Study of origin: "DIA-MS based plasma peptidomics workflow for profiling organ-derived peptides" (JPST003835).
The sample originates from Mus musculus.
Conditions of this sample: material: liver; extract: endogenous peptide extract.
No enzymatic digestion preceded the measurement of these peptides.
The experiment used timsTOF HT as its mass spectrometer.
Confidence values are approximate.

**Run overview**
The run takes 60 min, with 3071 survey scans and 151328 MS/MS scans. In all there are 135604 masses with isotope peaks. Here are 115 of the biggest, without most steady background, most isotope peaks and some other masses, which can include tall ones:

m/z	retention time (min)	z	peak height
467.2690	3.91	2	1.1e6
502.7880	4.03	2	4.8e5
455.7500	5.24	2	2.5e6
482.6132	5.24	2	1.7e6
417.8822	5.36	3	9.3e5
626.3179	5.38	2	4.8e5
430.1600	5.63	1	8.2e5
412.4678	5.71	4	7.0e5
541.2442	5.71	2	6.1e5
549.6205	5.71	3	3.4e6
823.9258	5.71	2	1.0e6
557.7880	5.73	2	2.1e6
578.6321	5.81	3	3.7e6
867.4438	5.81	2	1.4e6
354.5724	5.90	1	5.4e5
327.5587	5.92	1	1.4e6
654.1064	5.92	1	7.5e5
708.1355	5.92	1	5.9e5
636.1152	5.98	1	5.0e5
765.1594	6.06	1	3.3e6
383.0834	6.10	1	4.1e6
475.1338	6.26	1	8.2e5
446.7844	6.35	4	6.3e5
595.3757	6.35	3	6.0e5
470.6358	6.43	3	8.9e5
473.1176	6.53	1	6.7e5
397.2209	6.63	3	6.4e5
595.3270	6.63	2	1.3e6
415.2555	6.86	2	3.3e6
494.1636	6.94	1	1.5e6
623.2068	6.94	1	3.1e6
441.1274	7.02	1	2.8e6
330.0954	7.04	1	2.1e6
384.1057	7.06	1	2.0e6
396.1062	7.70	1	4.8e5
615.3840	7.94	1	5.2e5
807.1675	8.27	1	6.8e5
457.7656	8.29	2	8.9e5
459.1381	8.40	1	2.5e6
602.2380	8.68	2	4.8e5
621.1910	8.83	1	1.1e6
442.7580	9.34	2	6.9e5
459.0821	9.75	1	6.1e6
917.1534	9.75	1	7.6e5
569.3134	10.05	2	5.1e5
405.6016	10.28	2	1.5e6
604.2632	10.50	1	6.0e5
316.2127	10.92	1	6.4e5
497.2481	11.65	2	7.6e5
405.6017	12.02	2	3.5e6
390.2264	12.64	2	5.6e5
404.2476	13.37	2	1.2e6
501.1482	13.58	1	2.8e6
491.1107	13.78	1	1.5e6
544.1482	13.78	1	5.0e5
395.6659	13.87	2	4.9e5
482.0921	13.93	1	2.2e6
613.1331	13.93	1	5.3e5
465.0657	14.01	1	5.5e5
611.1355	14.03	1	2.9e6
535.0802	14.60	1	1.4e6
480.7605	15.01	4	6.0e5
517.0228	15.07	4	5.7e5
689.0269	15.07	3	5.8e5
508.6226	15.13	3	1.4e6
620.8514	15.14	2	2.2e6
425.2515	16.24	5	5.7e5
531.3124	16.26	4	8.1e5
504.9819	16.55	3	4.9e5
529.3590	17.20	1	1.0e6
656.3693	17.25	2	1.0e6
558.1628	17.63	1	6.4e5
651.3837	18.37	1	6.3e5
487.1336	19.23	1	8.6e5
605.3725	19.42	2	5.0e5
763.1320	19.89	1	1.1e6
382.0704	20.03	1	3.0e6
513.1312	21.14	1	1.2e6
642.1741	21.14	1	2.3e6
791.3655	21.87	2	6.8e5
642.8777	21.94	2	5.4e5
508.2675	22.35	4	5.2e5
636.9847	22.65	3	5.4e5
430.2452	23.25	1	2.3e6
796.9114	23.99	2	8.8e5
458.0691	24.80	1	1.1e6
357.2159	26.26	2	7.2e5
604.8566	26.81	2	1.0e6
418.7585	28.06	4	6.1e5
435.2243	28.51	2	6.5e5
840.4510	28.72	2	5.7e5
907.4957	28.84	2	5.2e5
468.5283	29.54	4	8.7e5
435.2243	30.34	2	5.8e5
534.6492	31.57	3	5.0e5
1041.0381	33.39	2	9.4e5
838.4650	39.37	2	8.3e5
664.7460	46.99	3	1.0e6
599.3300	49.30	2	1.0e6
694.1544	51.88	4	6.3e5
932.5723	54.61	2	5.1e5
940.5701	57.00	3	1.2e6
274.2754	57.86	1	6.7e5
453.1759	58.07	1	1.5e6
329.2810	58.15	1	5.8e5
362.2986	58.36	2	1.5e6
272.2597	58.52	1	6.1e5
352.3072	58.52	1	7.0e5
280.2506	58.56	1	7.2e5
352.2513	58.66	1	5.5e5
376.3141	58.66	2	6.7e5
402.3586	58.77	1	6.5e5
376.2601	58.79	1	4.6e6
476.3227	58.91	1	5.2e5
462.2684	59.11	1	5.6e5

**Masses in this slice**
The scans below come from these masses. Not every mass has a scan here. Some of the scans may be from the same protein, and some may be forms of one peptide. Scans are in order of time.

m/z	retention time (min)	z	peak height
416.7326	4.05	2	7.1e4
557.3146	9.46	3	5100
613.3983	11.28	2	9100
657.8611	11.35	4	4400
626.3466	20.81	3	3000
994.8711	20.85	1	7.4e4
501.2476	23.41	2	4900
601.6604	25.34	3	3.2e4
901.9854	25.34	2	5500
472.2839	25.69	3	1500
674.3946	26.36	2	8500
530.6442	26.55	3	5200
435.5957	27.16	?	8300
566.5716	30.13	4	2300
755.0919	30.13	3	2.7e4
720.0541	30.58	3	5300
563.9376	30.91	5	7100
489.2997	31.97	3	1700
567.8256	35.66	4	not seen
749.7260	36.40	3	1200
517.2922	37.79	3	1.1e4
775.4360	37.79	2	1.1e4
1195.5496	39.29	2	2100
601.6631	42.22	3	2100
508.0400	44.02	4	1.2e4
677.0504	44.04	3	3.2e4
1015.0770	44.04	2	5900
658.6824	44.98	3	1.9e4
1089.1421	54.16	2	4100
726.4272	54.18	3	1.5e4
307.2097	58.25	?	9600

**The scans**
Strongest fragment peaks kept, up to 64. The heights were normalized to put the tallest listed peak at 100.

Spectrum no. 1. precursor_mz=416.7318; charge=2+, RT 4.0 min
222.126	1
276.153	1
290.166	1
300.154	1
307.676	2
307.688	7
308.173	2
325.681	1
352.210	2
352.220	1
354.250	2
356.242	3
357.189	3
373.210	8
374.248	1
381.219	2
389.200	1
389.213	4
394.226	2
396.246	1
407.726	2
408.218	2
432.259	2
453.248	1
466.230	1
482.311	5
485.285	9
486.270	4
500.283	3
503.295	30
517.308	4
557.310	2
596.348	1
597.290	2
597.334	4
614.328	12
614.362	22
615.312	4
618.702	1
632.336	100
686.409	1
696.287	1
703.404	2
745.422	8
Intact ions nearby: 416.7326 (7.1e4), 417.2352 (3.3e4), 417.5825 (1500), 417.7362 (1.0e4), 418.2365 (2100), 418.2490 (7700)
Proposed sequence: SLEARKE
Estimated confidence: 0.90
Assigned peaks:
mz,ion
276.153,y(2)
356.242,internal-ARK
357.189,internal-EAR
373.210,y(6) 2+
407.726,precursor-H2O 2+
408.218,precursor-NH3 2+
432.259,y(3)
485.285,y(4)-H2O
486.270,y(4)-NH3
503.295,y(4)
557.310,b(5)
614.328,y(5)-H2O
615.312,y(5)-NH3
632.336,y(5)
745.422,y(6)

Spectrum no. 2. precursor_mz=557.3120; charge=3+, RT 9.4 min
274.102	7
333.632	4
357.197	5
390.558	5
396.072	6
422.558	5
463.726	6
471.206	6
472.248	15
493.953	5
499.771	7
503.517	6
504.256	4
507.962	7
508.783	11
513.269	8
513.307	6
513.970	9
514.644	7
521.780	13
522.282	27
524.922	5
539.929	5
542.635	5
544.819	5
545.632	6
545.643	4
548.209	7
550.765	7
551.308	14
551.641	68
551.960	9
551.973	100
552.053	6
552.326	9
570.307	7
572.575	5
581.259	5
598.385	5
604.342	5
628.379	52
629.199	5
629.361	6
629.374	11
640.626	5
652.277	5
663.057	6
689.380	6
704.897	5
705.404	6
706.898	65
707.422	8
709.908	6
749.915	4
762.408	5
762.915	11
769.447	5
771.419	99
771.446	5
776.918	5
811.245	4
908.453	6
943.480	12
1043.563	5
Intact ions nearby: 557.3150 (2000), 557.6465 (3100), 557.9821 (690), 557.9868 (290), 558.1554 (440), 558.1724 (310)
Proposed sequence: KEGIREETVPLRKD
Estimated confidence: 0.99
Protein: Proteasome subunit beta type-1 (Psmb1, O09061)
Assigned peaks:
mz,ion
357.197,b(6) 2+
472.248,b(8) 2+
513.269,b(9)-NH3 2+
521.780,b(9) 2+
551.308,precursor-H2O 3+
551.641,precursor-NH3 3+
551.973,precursor-NH3 3+ M+1
570.307,b(10) 2+
628.379,y(5)
704.897,b(12) 2+
705.404,b(12) 2+ M+1
706.898,y(12) 2+
762.408,y(13)-H2O 2+
771.419,y(13) 2+
943.480,b(8)

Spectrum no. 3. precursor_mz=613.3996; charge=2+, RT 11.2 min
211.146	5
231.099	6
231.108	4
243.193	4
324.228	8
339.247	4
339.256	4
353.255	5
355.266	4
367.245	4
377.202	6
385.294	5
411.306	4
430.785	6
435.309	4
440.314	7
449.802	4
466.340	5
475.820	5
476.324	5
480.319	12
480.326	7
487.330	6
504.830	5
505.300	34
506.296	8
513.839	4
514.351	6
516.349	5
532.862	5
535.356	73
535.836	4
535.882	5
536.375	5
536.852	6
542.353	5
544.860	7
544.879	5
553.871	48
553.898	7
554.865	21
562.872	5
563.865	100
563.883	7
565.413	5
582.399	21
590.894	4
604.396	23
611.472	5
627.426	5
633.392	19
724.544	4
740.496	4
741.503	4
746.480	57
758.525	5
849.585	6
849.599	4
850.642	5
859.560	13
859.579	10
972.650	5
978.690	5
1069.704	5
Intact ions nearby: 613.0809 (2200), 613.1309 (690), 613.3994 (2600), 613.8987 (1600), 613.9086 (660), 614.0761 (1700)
Proposed sequence: VGPLIIKKKET
Estimated confidence: 0.99
Protein: CDGSH iron-sulfur domain-containing protein 1 (Cisd1, Q91WS0)
Assigned peaks:
mz,ion
211.146,internal-PL
231.099,y(2)-H2O
324.228,internal-PLI
377.202,y(3)
385.294,internal-KKK
480.319,b(5)
505.300,y(4)
535.356,y(9) 2+
544.860,b(10)-H2O 2+
553.871,b(10) 2+
554.865,y(10)-H2O 2+
563.865,y(10) 2+
565.413,internal-PLIIK
604.396,precursor-H2O 2+
633.392,y(5)
746.480,y(6)
849.599,b(8)
859.560,y(7)
972.650,y(8)
1069.704,y(9)

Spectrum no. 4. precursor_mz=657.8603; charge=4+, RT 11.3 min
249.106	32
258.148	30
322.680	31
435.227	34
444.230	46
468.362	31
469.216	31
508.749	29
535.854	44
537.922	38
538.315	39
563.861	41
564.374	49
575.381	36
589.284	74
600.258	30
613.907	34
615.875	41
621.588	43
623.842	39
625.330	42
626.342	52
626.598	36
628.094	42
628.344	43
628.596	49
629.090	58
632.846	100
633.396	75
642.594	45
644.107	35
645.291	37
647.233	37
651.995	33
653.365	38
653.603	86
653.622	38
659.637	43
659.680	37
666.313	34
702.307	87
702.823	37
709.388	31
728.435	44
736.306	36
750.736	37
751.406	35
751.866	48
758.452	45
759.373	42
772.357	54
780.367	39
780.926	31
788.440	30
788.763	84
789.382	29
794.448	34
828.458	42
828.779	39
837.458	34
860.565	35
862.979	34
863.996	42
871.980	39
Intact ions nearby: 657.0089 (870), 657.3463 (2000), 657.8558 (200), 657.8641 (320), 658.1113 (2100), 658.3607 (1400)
Proposed sequence: GAHIKHNEETGDNVGPLIIKKKET
Estimated confidence: 0.99
Protein: CDGSH iron-sulfur domain-containing protein 1 (Cisd1, Q91WS0)
Assigned peaks:
mz,ion
249.106,y(2)
322.680,b(6) 2+
435.227,b(8)-H2O 2+
444.230,b(8) 2+
508.749,b(9) 2+
538.315,y(15) 3+
563.861,y(10) 2+
626.342,b(6)-H2O
633.396,y(5)
645.291,b(12) 2+
653.365,precursor-H2O 4+
653.603,precursor-NH3 4+
702.307,b(13) 2+
750.736,y(20) 3+
751.406,b(21) 3+
751.866,b(14) 2+
780.367,b(15) 2+
788.440,y(21) 3+
862.979,y(16)-NH3 2+

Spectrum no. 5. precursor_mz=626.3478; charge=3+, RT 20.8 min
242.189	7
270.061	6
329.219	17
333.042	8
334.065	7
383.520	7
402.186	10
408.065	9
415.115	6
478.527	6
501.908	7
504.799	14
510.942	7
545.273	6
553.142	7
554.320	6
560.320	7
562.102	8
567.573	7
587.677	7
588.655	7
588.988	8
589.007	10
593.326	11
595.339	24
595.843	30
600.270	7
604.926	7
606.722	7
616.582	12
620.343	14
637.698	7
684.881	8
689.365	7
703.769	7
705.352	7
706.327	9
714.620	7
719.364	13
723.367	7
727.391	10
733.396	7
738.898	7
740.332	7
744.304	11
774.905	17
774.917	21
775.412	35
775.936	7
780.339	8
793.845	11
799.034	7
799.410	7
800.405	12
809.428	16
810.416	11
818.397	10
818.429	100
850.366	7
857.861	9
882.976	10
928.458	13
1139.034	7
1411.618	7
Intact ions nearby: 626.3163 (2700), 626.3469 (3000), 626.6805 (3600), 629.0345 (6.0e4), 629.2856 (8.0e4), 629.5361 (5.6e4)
Proposed sequence: unidentified

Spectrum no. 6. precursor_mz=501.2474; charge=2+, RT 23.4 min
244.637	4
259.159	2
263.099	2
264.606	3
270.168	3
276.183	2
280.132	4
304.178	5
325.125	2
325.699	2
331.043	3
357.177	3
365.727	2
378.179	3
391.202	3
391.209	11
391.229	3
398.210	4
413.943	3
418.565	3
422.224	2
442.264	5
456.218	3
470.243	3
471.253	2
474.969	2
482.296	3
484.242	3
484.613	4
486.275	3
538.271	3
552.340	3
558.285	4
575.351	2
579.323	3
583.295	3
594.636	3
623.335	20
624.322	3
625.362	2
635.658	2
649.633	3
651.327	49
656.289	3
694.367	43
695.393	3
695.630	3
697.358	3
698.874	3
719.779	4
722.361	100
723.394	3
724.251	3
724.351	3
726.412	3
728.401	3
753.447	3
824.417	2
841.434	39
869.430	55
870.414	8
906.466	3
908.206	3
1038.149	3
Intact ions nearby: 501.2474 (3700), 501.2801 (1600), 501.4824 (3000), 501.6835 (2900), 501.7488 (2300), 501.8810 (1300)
Proposed sequence: RFSPYAFN
Estimated confidence: 0.98
Protein: Proteasome subunit beta type-1 (Psmb1, O09061)
Assigned peaks:
mz,ion
244.637,b(4) 2+
263.099,y(2)-NH3
276.183,a(2)
280.132,y(2)
304.178,b(2)
391.209,b(3)
470.243,b(4)-H2O
623.335,a(5)
651.327,b(5)
694.367,a(6)
722.361,b(6)
841.434,a(7)
869.430,b(7)

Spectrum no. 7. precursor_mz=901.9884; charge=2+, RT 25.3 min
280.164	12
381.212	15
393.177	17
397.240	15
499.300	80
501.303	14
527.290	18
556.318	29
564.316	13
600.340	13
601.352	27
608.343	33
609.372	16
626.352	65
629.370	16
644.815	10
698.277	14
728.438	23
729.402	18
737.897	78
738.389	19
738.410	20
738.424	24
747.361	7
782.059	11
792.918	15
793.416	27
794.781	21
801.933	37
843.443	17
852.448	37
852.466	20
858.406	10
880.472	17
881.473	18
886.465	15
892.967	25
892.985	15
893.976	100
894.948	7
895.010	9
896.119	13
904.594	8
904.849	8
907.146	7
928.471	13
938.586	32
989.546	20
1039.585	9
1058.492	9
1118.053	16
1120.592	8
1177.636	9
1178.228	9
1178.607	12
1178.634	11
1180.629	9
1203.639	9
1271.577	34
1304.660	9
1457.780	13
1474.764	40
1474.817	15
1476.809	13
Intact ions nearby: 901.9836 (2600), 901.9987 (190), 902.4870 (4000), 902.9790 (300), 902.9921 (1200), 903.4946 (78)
Proposed sequence: VTQPTVGMNFKTPRGAV
Estimated confidence: 0.99
Protein: Small ribosomal subunit protein eS17 (Rps17, P63276)
Assigned peaks:
mz,ion
499.300,y(5)
527.290,b(5)
600.340,y(6)
608.343,b(6)-H2O
626.352,b(6)
728.438,y(7)
737.897,y(14) 2+
792.918,y(15)-H2O 2+
793.416,y(15)-NH3 2+
801.933,y(15) 2+
843.443,b(16) 2+
852.448,y(16) 2+
892.985,precursor-H2O 2+
928.471,b(9)
989.546,y(9)
1058.492,b(10)-NH3
1120.592,y(10)
1177.636,y(11)
1178.634,y(11) M+1
1203.639,b(11)
1304.660,b(12)
1457.780,y(14)-NH3
1474.764,y(14)

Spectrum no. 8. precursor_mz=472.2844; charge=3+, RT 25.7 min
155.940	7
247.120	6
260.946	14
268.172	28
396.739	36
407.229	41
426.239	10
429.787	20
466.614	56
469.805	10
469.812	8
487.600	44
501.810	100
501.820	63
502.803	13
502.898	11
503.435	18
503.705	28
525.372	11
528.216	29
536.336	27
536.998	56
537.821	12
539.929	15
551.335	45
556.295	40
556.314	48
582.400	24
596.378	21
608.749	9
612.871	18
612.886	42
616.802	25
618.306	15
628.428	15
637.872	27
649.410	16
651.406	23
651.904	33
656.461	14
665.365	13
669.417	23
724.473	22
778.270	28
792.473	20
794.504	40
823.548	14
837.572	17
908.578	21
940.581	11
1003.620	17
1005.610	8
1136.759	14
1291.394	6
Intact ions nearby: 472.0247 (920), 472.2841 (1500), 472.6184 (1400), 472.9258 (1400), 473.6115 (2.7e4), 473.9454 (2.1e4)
Proposed sequence: [+42.0106]-ASLVPLKEKKLM[+15.9949]
Estimated confidence: 0.99
Protein: ATP synthase F(0) complex subunit f, mitochondrial (Atp5mf, P56135)
Assigned peaks:
mz,ion
268.172,y(4) 2+
396.739,y(6) 2+
407.229,y(3)
466.614,precursor-NH3 3+
469.812,y(8)-CH4SO 2+
501.810,y(8) 2+
551.335,y(9) 2+
651.406,y(11) 2+
651.904,y(11) 2+ M+1
792.473,y(6)

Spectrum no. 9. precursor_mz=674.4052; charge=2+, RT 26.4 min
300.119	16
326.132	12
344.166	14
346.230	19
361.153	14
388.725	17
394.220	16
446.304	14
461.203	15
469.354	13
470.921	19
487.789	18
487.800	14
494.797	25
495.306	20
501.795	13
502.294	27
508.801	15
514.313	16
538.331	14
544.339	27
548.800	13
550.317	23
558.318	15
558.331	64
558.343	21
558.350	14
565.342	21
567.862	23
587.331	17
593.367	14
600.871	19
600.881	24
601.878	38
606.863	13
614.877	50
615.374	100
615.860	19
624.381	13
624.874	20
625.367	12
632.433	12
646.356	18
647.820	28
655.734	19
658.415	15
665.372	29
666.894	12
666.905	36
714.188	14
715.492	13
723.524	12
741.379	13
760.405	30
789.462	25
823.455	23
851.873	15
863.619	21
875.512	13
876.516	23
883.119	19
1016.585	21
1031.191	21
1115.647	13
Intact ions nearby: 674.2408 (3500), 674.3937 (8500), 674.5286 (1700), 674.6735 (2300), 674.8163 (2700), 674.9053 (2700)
Proposed sequence: VNEYKRIVLLT
Estimated confidence: 0.85
Protein: Pyrin and HIN domain-containing protein 1-like (Ifi214, Q504N7) (or a close relative)
Assigned peaks:
mz,ion
326.132,b(3)-NH3
346.230,y(3)
501.795,b(8) 2+
558.331,b(9) 2+
614.877,b(10) 2+
615.860,y(10)-H2O 2+
624.874,y(10) 2+
1115.647,b(9)

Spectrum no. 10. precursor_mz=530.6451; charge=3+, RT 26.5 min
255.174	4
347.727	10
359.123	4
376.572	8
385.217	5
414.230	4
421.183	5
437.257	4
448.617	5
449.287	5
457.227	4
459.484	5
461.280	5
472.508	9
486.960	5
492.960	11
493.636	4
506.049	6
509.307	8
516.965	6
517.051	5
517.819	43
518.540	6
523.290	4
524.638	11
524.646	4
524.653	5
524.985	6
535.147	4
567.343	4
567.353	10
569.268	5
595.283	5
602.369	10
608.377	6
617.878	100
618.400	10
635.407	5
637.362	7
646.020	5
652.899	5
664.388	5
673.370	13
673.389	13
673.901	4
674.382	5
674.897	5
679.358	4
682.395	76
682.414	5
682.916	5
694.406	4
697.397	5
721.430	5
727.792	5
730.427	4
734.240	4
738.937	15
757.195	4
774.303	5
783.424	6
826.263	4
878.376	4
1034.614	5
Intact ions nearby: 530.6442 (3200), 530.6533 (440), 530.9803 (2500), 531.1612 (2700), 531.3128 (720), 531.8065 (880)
Proposed sequence: [+42.0106]-ALETVPKDLRHLR
Estimated confidence: 0.99
Protein: Transcription elongation factor SPT4-A (Supt4h1a, P63271) (or a close relative)
Assigned peaks:
mz,ion
347.727,y(5) 2+
385.217,internal-DLR
457.227,b(4)
492.960,y(12) 3+
509.307,y(8)-NH3 2+
517.819,y(8) 2+
524.638,precursor-H2O 3+
567.353,y(9) 2+
617.878,y(10) 2+
673.389,y(11)-H2O 2+
682.395,y(11) 2+
730.427,y(12)-NH3 2+
738.937,y(12) 2+
1034.614,y(8)

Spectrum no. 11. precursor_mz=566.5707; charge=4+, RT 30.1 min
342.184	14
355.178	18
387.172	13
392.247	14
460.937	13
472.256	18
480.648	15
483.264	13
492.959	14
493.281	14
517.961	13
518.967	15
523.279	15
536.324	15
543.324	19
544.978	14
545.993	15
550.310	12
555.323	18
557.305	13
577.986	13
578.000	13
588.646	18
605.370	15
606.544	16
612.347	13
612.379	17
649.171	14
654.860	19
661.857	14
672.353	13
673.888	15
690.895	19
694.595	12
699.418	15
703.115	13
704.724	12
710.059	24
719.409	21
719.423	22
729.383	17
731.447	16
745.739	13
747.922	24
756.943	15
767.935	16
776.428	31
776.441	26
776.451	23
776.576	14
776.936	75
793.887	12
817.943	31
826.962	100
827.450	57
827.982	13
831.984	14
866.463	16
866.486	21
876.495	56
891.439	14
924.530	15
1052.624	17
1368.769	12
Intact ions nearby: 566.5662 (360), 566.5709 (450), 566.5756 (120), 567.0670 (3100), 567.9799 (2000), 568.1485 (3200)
Proposed sequence: NQVAVVTGGGTGIGKAVSRELLH
Estimated confidence: 0.90
Protein: Peroxisomal trans-2-enoyl-CoA reductase (Pecr, Q99MZ7)
Assigned peaks:
mz,ion
342.184,b(3)
460.937,y(13) 3+
493.281,y(4)-H2O
517.961,y(16) 3+
555.323,y(10) 2+
661.857,b(15)-NH3 2+
690.895,y(13) 2+
719.409,y(14) 2+
747.922,y(15) 2+
767.935,y(16)-NH3 2+
776.428,y(16) 2+
817.943,y(17)-H2O 2+
826.962,y(17) 2+
876.495,y(18) 2+
924.530,y(8)
1052.624,y(9)

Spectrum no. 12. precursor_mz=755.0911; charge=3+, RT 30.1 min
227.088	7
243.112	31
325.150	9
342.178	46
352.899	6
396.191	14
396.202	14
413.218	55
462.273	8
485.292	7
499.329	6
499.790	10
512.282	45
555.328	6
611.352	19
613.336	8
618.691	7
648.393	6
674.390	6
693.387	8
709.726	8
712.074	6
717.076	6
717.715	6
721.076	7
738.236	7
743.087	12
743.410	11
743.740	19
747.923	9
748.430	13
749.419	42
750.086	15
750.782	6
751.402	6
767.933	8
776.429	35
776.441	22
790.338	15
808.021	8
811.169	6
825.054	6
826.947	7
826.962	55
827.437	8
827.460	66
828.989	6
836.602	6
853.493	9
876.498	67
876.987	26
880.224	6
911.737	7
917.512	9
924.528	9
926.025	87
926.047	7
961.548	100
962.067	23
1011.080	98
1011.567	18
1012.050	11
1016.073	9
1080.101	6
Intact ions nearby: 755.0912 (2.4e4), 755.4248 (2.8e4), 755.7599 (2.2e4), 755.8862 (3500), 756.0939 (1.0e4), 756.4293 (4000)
Same neutral mass as scan 11, in a different charge state and at about the same time. Recurring here: scan 11's b(3), y(8), y(10) 2+, y(15) 2+, y(16) 2+, y(17) 2+ and y(18) 2+.
Proposed sequence: NQVAVVTGGGTGIGKAVSRELLH
Estimated confidence: 0.99
Protein: Peroxisomal trans-2-enoyl-CoA reductase (Pecr, Q99MZ7)
Assigned peaks:
mz,ion
243.112,b(2)
325.150,b(3)-NH3
342.178,b(3)
396.191,b(4)-NH3
413.218,b(4)
512.282,b(5)
555.328,y(10) 2+
611.352,b(6)
674.390,y(21) 3+
717.076,y(22) 3+
747.923,y(15) 2+
748.430,y(15) 2+ M+1
749.419,precursor-NH3 3+
751.402,b(8)-H2O
767.933,y(16)-NH3 2+
776.429,y(16) 2+
826.962,y(17) 2+
827.460,y(17) 2+ M+1
853.493,y(7)
876.498,y(18) 2+
876.987,b(19) 2+
917.512,y(19)-NH3 2+
924.528,y(8)
926.025,y(19) 2+
961.548,y(20) 2+
1011.080,y(21) 2+

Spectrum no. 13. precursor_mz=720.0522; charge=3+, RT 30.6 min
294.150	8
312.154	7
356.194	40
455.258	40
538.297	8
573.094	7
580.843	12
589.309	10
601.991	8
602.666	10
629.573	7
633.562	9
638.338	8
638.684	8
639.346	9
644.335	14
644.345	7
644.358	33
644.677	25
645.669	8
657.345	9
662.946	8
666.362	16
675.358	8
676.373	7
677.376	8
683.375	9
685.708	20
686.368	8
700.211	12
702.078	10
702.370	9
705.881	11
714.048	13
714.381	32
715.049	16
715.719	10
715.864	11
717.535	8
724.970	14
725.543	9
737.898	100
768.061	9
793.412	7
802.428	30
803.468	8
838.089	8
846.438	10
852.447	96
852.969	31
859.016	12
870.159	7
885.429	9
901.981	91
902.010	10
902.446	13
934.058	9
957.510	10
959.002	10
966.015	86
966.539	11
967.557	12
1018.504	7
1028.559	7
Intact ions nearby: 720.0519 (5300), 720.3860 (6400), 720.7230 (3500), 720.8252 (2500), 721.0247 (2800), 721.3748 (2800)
Proposed sequence: NLQVTQPTVGMNFKTPRGAV
Estimated confidence: 0.90
Protein: Small ribosomal subunit protein eS17 (Rps17, P63276)
Assigned peaks:
mz,ion
356.194,b(3)
455.258,b(4)
538.297,b(5)-H2O
589.309,y(11) 2+
644.345,y(18) 3+
666.362,b(6)-H2O
714.048,precursor-H2O 3+
714.381,precursor-NH3 3+
737.898,y(14) 2+
793.412,y(15)-NH3 2+
852.447,y(16) 2+
901.981,y(17) 2+
957.510,y(18)-NH3 2+
966.015,y(18) 2+

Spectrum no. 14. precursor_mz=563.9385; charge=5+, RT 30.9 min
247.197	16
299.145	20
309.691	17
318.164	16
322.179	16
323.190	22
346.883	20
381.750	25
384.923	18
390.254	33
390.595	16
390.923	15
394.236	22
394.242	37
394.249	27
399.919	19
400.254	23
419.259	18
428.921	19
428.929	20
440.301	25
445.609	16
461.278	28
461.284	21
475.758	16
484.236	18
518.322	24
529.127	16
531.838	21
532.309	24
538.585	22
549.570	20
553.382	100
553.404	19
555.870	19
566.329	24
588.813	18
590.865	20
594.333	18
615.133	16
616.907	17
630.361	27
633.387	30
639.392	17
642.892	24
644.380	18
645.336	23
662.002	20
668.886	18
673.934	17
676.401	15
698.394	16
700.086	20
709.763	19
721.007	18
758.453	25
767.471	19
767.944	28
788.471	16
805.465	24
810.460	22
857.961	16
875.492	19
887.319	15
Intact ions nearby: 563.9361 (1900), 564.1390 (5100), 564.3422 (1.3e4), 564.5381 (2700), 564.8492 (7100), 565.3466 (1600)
Proposed sequence: RVLAIHKQHLSPVDTAYFRKPLLL
Estimated confidence: 0.60
Protein: Alanine--glyoxylate aminotransferase 2, mitochondrial (Agxt2, Q3UEG6), if the peptide is right
Assigned peaks:
mz,ion
440.301,b(4)
532.309,b(14) 3+
553.382,b(5)
633.387,b(11)-H2O 2+
668.886,y(11) 2+
810.460,y(14) 2+
875.492,b(16)-NH3 2+

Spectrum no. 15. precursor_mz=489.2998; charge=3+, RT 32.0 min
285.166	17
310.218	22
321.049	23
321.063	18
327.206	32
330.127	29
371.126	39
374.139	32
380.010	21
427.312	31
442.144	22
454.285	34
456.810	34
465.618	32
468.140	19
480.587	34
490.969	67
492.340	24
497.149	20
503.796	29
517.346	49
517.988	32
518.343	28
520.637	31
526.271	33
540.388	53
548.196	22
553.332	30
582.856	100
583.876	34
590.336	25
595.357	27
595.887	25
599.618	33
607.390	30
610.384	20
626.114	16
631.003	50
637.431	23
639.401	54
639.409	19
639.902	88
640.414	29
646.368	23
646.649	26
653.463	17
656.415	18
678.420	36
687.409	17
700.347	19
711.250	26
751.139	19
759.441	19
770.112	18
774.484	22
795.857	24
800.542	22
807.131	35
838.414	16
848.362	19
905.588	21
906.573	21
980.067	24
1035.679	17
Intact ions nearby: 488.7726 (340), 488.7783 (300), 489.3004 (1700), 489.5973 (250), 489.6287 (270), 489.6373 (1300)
Proposed sequence: STIMKLGLKKLFS
Estimated confidence: 0.90
Protein: Large ribosomal subunit protein uL30-like 1 (Rpl7l1, Q9D8M4)
Assigned peaks:
mz,ion
517.346,y(9) 2+
582.856,y(10) 2+
607.390,b(11) 2+
639.401,y(11) 2+
774.484,y(7)-H2O
905.588,y(8)

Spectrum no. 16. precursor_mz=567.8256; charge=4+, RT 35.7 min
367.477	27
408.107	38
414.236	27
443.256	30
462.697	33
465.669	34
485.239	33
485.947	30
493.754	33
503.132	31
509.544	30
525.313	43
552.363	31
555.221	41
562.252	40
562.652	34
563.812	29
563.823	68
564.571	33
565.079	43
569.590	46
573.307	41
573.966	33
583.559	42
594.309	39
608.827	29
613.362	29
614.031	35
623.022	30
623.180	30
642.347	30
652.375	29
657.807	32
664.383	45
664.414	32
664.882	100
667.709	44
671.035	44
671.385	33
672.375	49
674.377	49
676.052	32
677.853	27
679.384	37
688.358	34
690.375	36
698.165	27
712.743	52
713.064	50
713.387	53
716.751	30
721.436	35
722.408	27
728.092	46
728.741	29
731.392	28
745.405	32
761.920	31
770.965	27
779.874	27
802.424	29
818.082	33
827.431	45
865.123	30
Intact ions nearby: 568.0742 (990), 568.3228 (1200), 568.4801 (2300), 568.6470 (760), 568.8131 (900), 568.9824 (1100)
Proposed sequence: SGIVRNNSLWDKLIFHKIQ
Estimated confidence: 0.60
Protein: Long-chain-fatty-acid--CoA ligase 1 (Acsl1, P41216), if the peptide is right
Assigned peaks:
mz,ion
443.256,y(10) 3+
525.313,y(4)
664.383,y(10) 2+
671.035,y(16) 3+
672.375,y(5)

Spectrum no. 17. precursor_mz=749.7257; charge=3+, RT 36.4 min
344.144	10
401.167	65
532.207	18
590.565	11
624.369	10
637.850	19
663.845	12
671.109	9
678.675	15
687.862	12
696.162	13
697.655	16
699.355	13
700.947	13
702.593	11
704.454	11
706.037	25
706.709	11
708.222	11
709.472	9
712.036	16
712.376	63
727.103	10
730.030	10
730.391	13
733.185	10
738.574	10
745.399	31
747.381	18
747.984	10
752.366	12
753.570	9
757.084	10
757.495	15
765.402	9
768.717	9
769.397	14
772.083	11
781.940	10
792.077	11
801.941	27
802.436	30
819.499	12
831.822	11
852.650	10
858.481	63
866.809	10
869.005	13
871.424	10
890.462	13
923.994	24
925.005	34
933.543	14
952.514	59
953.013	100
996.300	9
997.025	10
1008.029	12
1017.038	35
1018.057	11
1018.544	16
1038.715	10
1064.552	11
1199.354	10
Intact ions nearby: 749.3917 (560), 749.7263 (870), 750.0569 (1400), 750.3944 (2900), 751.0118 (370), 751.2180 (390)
Proposed sequence: [+42.0106]-ATEGMILTNHDHQIRVGVLT
Estimated confidence: 0.99
Protein: Gephyrin (Gphn, Q8BUV3)
Assigned peaks:
mz,ion
344.144,b(3)
401.167,b(4)
532.207,b(5)
637.850,y(11) 2+
712.036,y(19) 3+
745.399,y(13) 2+
757.495,y(7)
801.941,y(14) 2+
802.436,y(14) 2+ M+1
858.481,y(15) 2+
871.424,b(15)-H2O 2+
923.994,y(16) 2+
952.514,y(17) 2+
953.013,y(17) 2+ M+1
1017.038,y(18) 2+
1064.552,b(19) 2+

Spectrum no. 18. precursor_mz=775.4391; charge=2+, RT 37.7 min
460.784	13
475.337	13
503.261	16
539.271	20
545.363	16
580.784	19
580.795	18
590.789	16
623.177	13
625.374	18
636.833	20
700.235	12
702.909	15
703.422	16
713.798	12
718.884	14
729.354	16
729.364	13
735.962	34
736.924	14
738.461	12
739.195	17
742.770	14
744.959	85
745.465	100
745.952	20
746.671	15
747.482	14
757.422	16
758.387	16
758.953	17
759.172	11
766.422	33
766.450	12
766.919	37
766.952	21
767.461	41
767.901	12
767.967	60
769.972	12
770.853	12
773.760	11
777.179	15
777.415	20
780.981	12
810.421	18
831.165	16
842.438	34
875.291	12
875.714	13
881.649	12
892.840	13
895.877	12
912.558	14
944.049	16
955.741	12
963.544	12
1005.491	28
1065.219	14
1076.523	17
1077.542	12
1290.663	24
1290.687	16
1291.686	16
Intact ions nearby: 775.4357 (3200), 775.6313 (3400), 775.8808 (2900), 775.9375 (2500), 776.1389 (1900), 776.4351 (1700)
Proposed sequence: RSQIDELYATIKI
Estimated confidence: 0.90
Protein: Long-chain-fatty-acid--CoA ligase 1 (Acsl1, P41216)
Assigned peaks:
mz,ion
503.261,b(8) 2+
545.363,y(5)
580.784,b(10)-NH3 2+
636.833,b(11)-H2O 2+
729.354,b(6)
766.422,precursor-H2O 2+
766.919,precursor-NH3 2+
842.438,b(7)
1005.491,b(8)
1076.523,b(9)
1290.663,b(11)

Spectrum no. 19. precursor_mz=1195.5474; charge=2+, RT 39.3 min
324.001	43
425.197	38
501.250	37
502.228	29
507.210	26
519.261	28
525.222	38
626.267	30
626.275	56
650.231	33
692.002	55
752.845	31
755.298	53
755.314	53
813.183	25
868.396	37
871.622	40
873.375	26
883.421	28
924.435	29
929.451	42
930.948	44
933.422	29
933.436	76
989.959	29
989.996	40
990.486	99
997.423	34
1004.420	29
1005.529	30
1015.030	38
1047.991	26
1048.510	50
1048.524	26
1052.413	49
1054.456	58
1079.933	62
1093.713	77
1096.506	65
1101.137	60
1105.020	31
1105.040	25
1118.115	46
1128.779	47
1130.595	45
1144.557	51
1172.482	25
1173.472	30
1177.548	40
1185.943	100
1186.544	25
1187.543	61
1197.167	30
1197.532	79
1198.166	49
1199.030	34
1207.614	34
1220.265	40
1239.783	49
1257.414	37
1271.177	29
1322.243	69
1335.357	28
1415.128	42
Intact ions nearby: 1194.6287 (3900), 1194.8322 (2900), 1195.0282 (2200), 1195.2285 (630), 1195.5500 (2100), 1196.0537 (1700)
Proposed sequence: FSVNASSERLNMGEIETLDDY
Estimated confidence: 0.90
Protein: GRB10-interacting GYF protein 2 (Gigyf2, Q6Y7W8)
Assigned peaks:
mz,ion
501.250,b(5)-H2O
502.228,b(5)-NH3
507.210,y(4)-H2O
519.261,b(5)
525.222,y(4)
626.267,y(5)
752.845,b(14)-H2O 2+
755.314,y(6)
868.396,y(7)
924.435,b(17)-H2O 2+
933.436,b(17) 2+
989.996,b(18) 2+
997.423,y(8)
1054.456,y(9)
1096.506,b(20)-NH3 2+
1105.020,b(20) 2+
1186.544,precursor-H2O 2+

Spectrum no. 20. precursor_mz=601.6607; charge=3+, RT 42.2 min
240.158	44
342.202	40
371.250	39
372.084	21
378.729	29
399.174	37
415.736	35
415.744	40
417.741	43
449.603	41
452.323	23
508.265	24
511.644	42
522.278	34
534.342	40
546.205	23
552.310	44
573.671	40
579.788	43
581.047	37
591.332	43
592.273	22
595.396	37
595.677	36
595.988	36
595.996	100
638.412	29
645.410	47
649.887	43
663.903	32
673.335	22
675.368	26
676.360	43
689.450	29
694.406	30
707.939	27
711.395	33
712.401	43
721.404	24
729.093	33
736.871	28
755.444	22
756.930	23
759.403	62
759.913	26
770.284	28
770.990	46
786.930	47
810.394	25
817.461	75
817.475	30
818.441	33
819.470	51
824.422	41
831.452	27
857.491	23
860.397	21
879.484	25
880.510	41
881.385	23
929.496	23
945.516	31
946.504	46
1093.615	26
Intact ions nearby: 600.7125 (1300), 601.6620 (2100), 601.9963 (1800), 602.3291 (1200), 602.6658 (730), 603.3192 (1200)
Proposed sequence: HGAKIGFFQGDIRLLM
Estimated confidence: 0.90
Protein: Long-chain-fatty-acid--CoA ligase 1 (Acsl1, P41216)
Assigned peaks:
mz,ion
522.278,b(10) 2+
579.788,b(11) 2+
595.988,precursor-NH3 3+
645.410,y(5)
711.395,b(7)
817.461,y(7)
945.516,y(8)

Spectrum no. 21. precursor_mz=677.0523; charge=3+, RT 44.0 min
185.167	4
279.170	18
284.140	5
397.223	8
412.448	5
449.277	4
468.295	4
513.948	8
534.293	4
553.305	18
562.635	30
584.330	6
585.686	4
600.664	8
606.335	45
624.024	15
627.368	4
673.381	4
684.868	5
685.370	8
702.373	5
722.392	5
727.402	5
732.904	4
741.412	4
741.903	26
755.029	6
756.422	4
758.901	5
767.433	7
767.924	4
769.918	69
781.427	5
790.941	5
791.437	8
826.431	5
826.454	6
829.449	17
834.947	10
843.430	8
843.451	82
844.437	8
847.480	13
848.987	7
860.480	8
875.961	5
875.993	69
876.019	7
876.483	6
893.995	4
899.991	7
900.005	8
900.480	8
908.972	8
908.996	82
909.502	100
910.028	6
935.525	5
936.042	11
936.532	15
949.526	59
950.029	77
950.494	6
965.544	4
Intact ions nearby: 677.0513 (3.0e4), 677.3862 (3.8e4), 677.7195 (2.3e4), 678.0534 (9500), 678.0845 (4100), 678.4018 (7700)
Proposed sequence: VLPWLKDKLKDEDLGFL
Estimated confidence: 0.99
Protein: Complement factor B (Cfb, P04186)
Assigned peaks:
mz,ion
185.167,a(2)
279.170,y(2)
397.223,internal-LPW
449.277,y(4)
606.335,y(15) 3+
702.373,y(12)-NH3 2+
767.433,y(13) 2+
790.941,b(13) 2+
791.437,b(13) 2+ M+1
847.480,b(14) 2+
860.480,y(14) 2+
875.993,b(15) 2+
899.991,y(15)-H2O 2+
900.480,y(15)-NH3 2+
908.996,y(15) 2+
909.502,y(15) 2+ M+1
949.526,b(16) 2+
950.029,b(16) 2+ M+1
965.544,y(16) 2+

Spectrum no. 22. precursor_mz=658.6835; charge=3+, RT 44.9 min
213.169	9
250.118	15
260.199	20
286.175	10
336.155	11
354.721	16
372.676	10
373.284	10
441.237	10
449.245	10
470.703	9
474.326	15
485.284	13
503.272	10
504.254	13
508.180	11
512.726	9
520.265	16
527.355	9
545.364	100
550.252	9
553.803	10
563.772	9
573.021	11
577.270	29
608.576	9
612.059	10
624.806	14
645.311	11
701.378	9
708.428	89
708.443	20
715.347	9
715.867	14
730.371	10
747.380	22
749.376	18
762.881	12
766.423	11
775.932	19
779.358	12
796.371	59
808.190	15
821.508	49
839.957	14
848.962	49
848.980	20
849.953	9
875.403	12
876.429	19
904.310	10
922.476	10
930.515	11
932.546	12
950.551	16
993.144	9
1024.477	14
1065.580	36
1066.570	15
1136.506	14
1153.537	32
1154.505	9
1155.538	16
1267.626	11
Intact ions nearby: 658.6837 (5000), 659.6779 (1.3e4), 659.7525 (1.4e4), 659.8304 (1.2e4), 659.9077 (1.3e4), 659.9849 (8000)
Relative to scan 18, this peptide measures about 424.17 Da heavier. Shared peaks include scan 18's y(5). Moved by the same mass, divided by the ion's charge: scan 18's b(6) to 1153.537 (b(9) here), b(8) 2+ to 715.347 (b(11) 2+ here).
Proposed sequence: NYFRSQIDELYATIKI
Estimated confidence: 0.99
Protein: Long-chain-fatty-acid--CoA ligase 1 (Acsl1, P41216)
Assigned peaks:
mz,ion
250.118,a(2)
260.199,y(2)
286.175,internal-ATI
336.155,internal-YAT
354.721,y(6) 2+
373.284,y(3)
474.326,y(4)
485.284,internal-RSQI
527.355,y(5)-H2O
545.364,y(5)
577.270,b(9) 2+
624.806,b(10)-H2O 2+
708.428,y(6)
715.347,b(11) 2+
766.423,y(13)-H2O 2+
779.358,b(6)-NH3
796.371,b(6)
821.508,y(7)
839.957,y(14)-H2O 2+
848.962,y(14) 2+
930.515,y(15) 2+
932.546,y(8)-H2O
950.551,y(8)
1024.477,b(8)
1065.580,y(9)
1136.506,b(9)-NH3
1153.537,b(9)

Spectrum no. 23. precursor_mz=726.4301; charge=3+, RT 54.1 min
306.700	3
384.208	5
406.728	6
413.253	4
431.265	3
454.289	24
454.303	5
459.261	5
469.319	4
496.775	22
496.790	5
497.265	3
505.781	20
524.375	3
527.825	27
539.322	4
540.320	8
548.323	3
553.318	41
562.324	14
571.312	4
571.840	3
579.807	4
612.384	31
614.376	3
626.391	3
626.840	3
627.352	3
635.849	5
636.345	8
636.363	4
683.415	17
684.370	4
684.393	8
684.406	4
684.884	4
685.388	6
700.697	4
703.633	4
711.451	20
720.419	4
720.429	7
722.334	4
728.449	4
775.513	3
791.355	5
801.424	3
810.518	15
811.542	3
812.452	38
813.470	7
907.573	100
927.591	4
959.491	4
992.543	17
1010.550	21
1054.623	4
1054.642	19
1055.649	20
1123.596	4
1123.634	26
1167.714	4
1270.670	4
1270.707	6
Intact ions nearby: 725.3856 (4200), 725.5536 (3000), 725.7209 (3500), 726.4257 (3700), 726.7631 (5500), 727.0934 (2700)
Proposed sequence: DDLKVLQPTIFPVVPRLLN
Estimated confidence: 0.99
Protein: Long-chain-fatty-acid--CoA ligase 1 (Acsl1, P41216)
Assigned peaks:
mz,ion
306.700,y(5) 2+
406.728,b(7) 2+
454.289,y(8) 2+
459.261,internal-PTIF
496.775,b(9)-H2O 2+
497.265,b(9)-NH3 2+
505.781,b(9) 2+
527.825,y(9) 2+
553.318,b(10)-H2O 2+
562.324,b(10) 2+
571.312,b(5)
612.384,y(5)
635.849,b(11) 2+
636.345,b(11) 2+ M+1
683.415,y(12) 2+
684.393,b(6)
711.451,y(6)
720.429,precursor-H2O 3+
810.518,y(7)
812.452,b(7)
907.573,y(8)
992.543,b(9)-H2O
1010.550,b(9)
1054.642,y(9)
1055.649,y(9) M+1
1123.634,b(10)
1167.714,y(10)
1270.707,b(11)

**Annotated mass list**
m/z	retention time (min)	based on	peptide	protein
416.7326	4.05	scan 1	SLEARKE	-
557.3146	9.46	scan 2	KEGIREETVPLRKD	Psmb1
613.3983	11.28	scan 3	VGPLIIKKKET	Cisd1
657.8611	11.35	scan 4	GAHIKHNEETGDNVGPLIIKKKET	Cisd1
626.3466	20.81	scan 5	unlabelled	-
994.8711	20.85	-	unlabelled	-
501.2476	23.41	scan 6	RFSPYAFN	Psmb1
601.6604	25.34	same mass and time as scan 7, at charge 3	VTQPTVGMNFKTPRGAV	Rps17
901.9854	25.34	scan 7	VTQPTVGMNFKTPRGAV	Rps17
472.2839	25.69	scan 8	[+42.0106]-ASLVPLKEKKLM[+15.9949]	Atp5mf
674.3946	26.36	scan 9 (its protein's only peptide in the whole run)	VNEYKRIVLLT	Ifi214 (or a close relative) (rests on one peptide)
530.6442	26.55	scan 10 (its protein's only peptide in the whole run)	[+42.0106]-ALETVPKDLRHLR	Supt4h1a (or a close relative) (rests on one peptide)
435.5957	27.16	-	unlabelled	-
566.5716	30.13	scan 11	NQVAVVTGGGTGIGKAVSRELLH	Pecr
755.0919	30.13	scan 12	NQVAVVTGGGTGIGKAVSRELLH	Pecr
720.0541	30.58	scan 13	NLQVTQPTVGMNFKTPRGAV	Rps17
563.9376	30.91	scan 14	RVLAIHKQHLSPVDTAYFRKPLLL (uncertain)	Agxt2, if the peptide is right
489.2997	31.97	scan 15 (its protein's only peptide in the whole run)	STIMKLGLKKLFS	Rpl7l1 (rests on one peptide)
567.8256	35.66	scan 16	SGIVRNNSLWDKLIFHKIQ (uncertain)	Acsl1, if the peptide is right
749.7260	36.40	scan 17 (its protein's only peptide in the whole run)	[+42.0106]-ATEGMILTNHDHQIRVGVLT	Gphn (rests on one peptide)
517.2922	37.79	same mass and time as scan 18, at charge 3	RSQIDELYATIKI	Acsl1
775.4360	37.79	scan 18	RSQIDELYATIKI	Acsl1
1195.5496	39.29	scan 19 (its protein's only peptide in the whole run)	FSVNASSERLNMGEIETLDDY	Gigyf2 (rests on one peptide)
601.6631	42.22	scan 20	HGAKIGFFQGDIRLLM	Acsl1
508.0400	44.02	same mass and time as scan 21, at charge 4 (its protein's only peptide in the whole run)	VLPWLKDKLKDEDLGFL	Cfb (rests on one peptide)
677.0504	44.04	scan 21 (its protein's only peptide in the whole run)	VLPWLKDKLKDEDLGFL	Cfb (rests on one peptide)
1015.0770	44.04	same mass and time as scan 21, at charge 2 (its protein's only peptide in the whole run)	VLPWLKDKLKDEDLGFL	Cfb (rests on one peptide)
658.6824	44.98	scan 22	NYFRSQIDELYATIKI	Acsl1
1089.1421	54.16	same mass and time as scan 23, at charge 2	DDLKVLQPTIFPVVPRLLN	Acsl1
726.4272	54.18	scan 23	DDLKVLQPTIFPVVPRLLN	Acsl1
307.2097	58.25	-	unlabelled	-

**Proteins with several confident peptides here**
- Scans 2 and 6: 2 peptides of Proteasome subunit beta type-1 (Psmb1, O09061). These scans cover residues 28-35 and 227-240 of its 240 residues.
- Scans 3 and 4: 2 peptides of CDGSH iron-sulfur domain-containing protein 1 (Cisd1, Q91WS0). These scans cover residues 85-108 of its 108 residues.
- Scans 7 and 13: 2 peptides of Small ribosomal subunit protein eS17 (Rps17, P63276). These scans cover residues 116-135 of its 135 residues.
- Scans 18, 20, 22 and 23: 4 peptides of Long-chain-fatty-acid--CoA ligase 1 (Acsl1, P41216). These scans cover residues 338-372 and 684-699 of its 699 residues. Scan 16 may belong here too.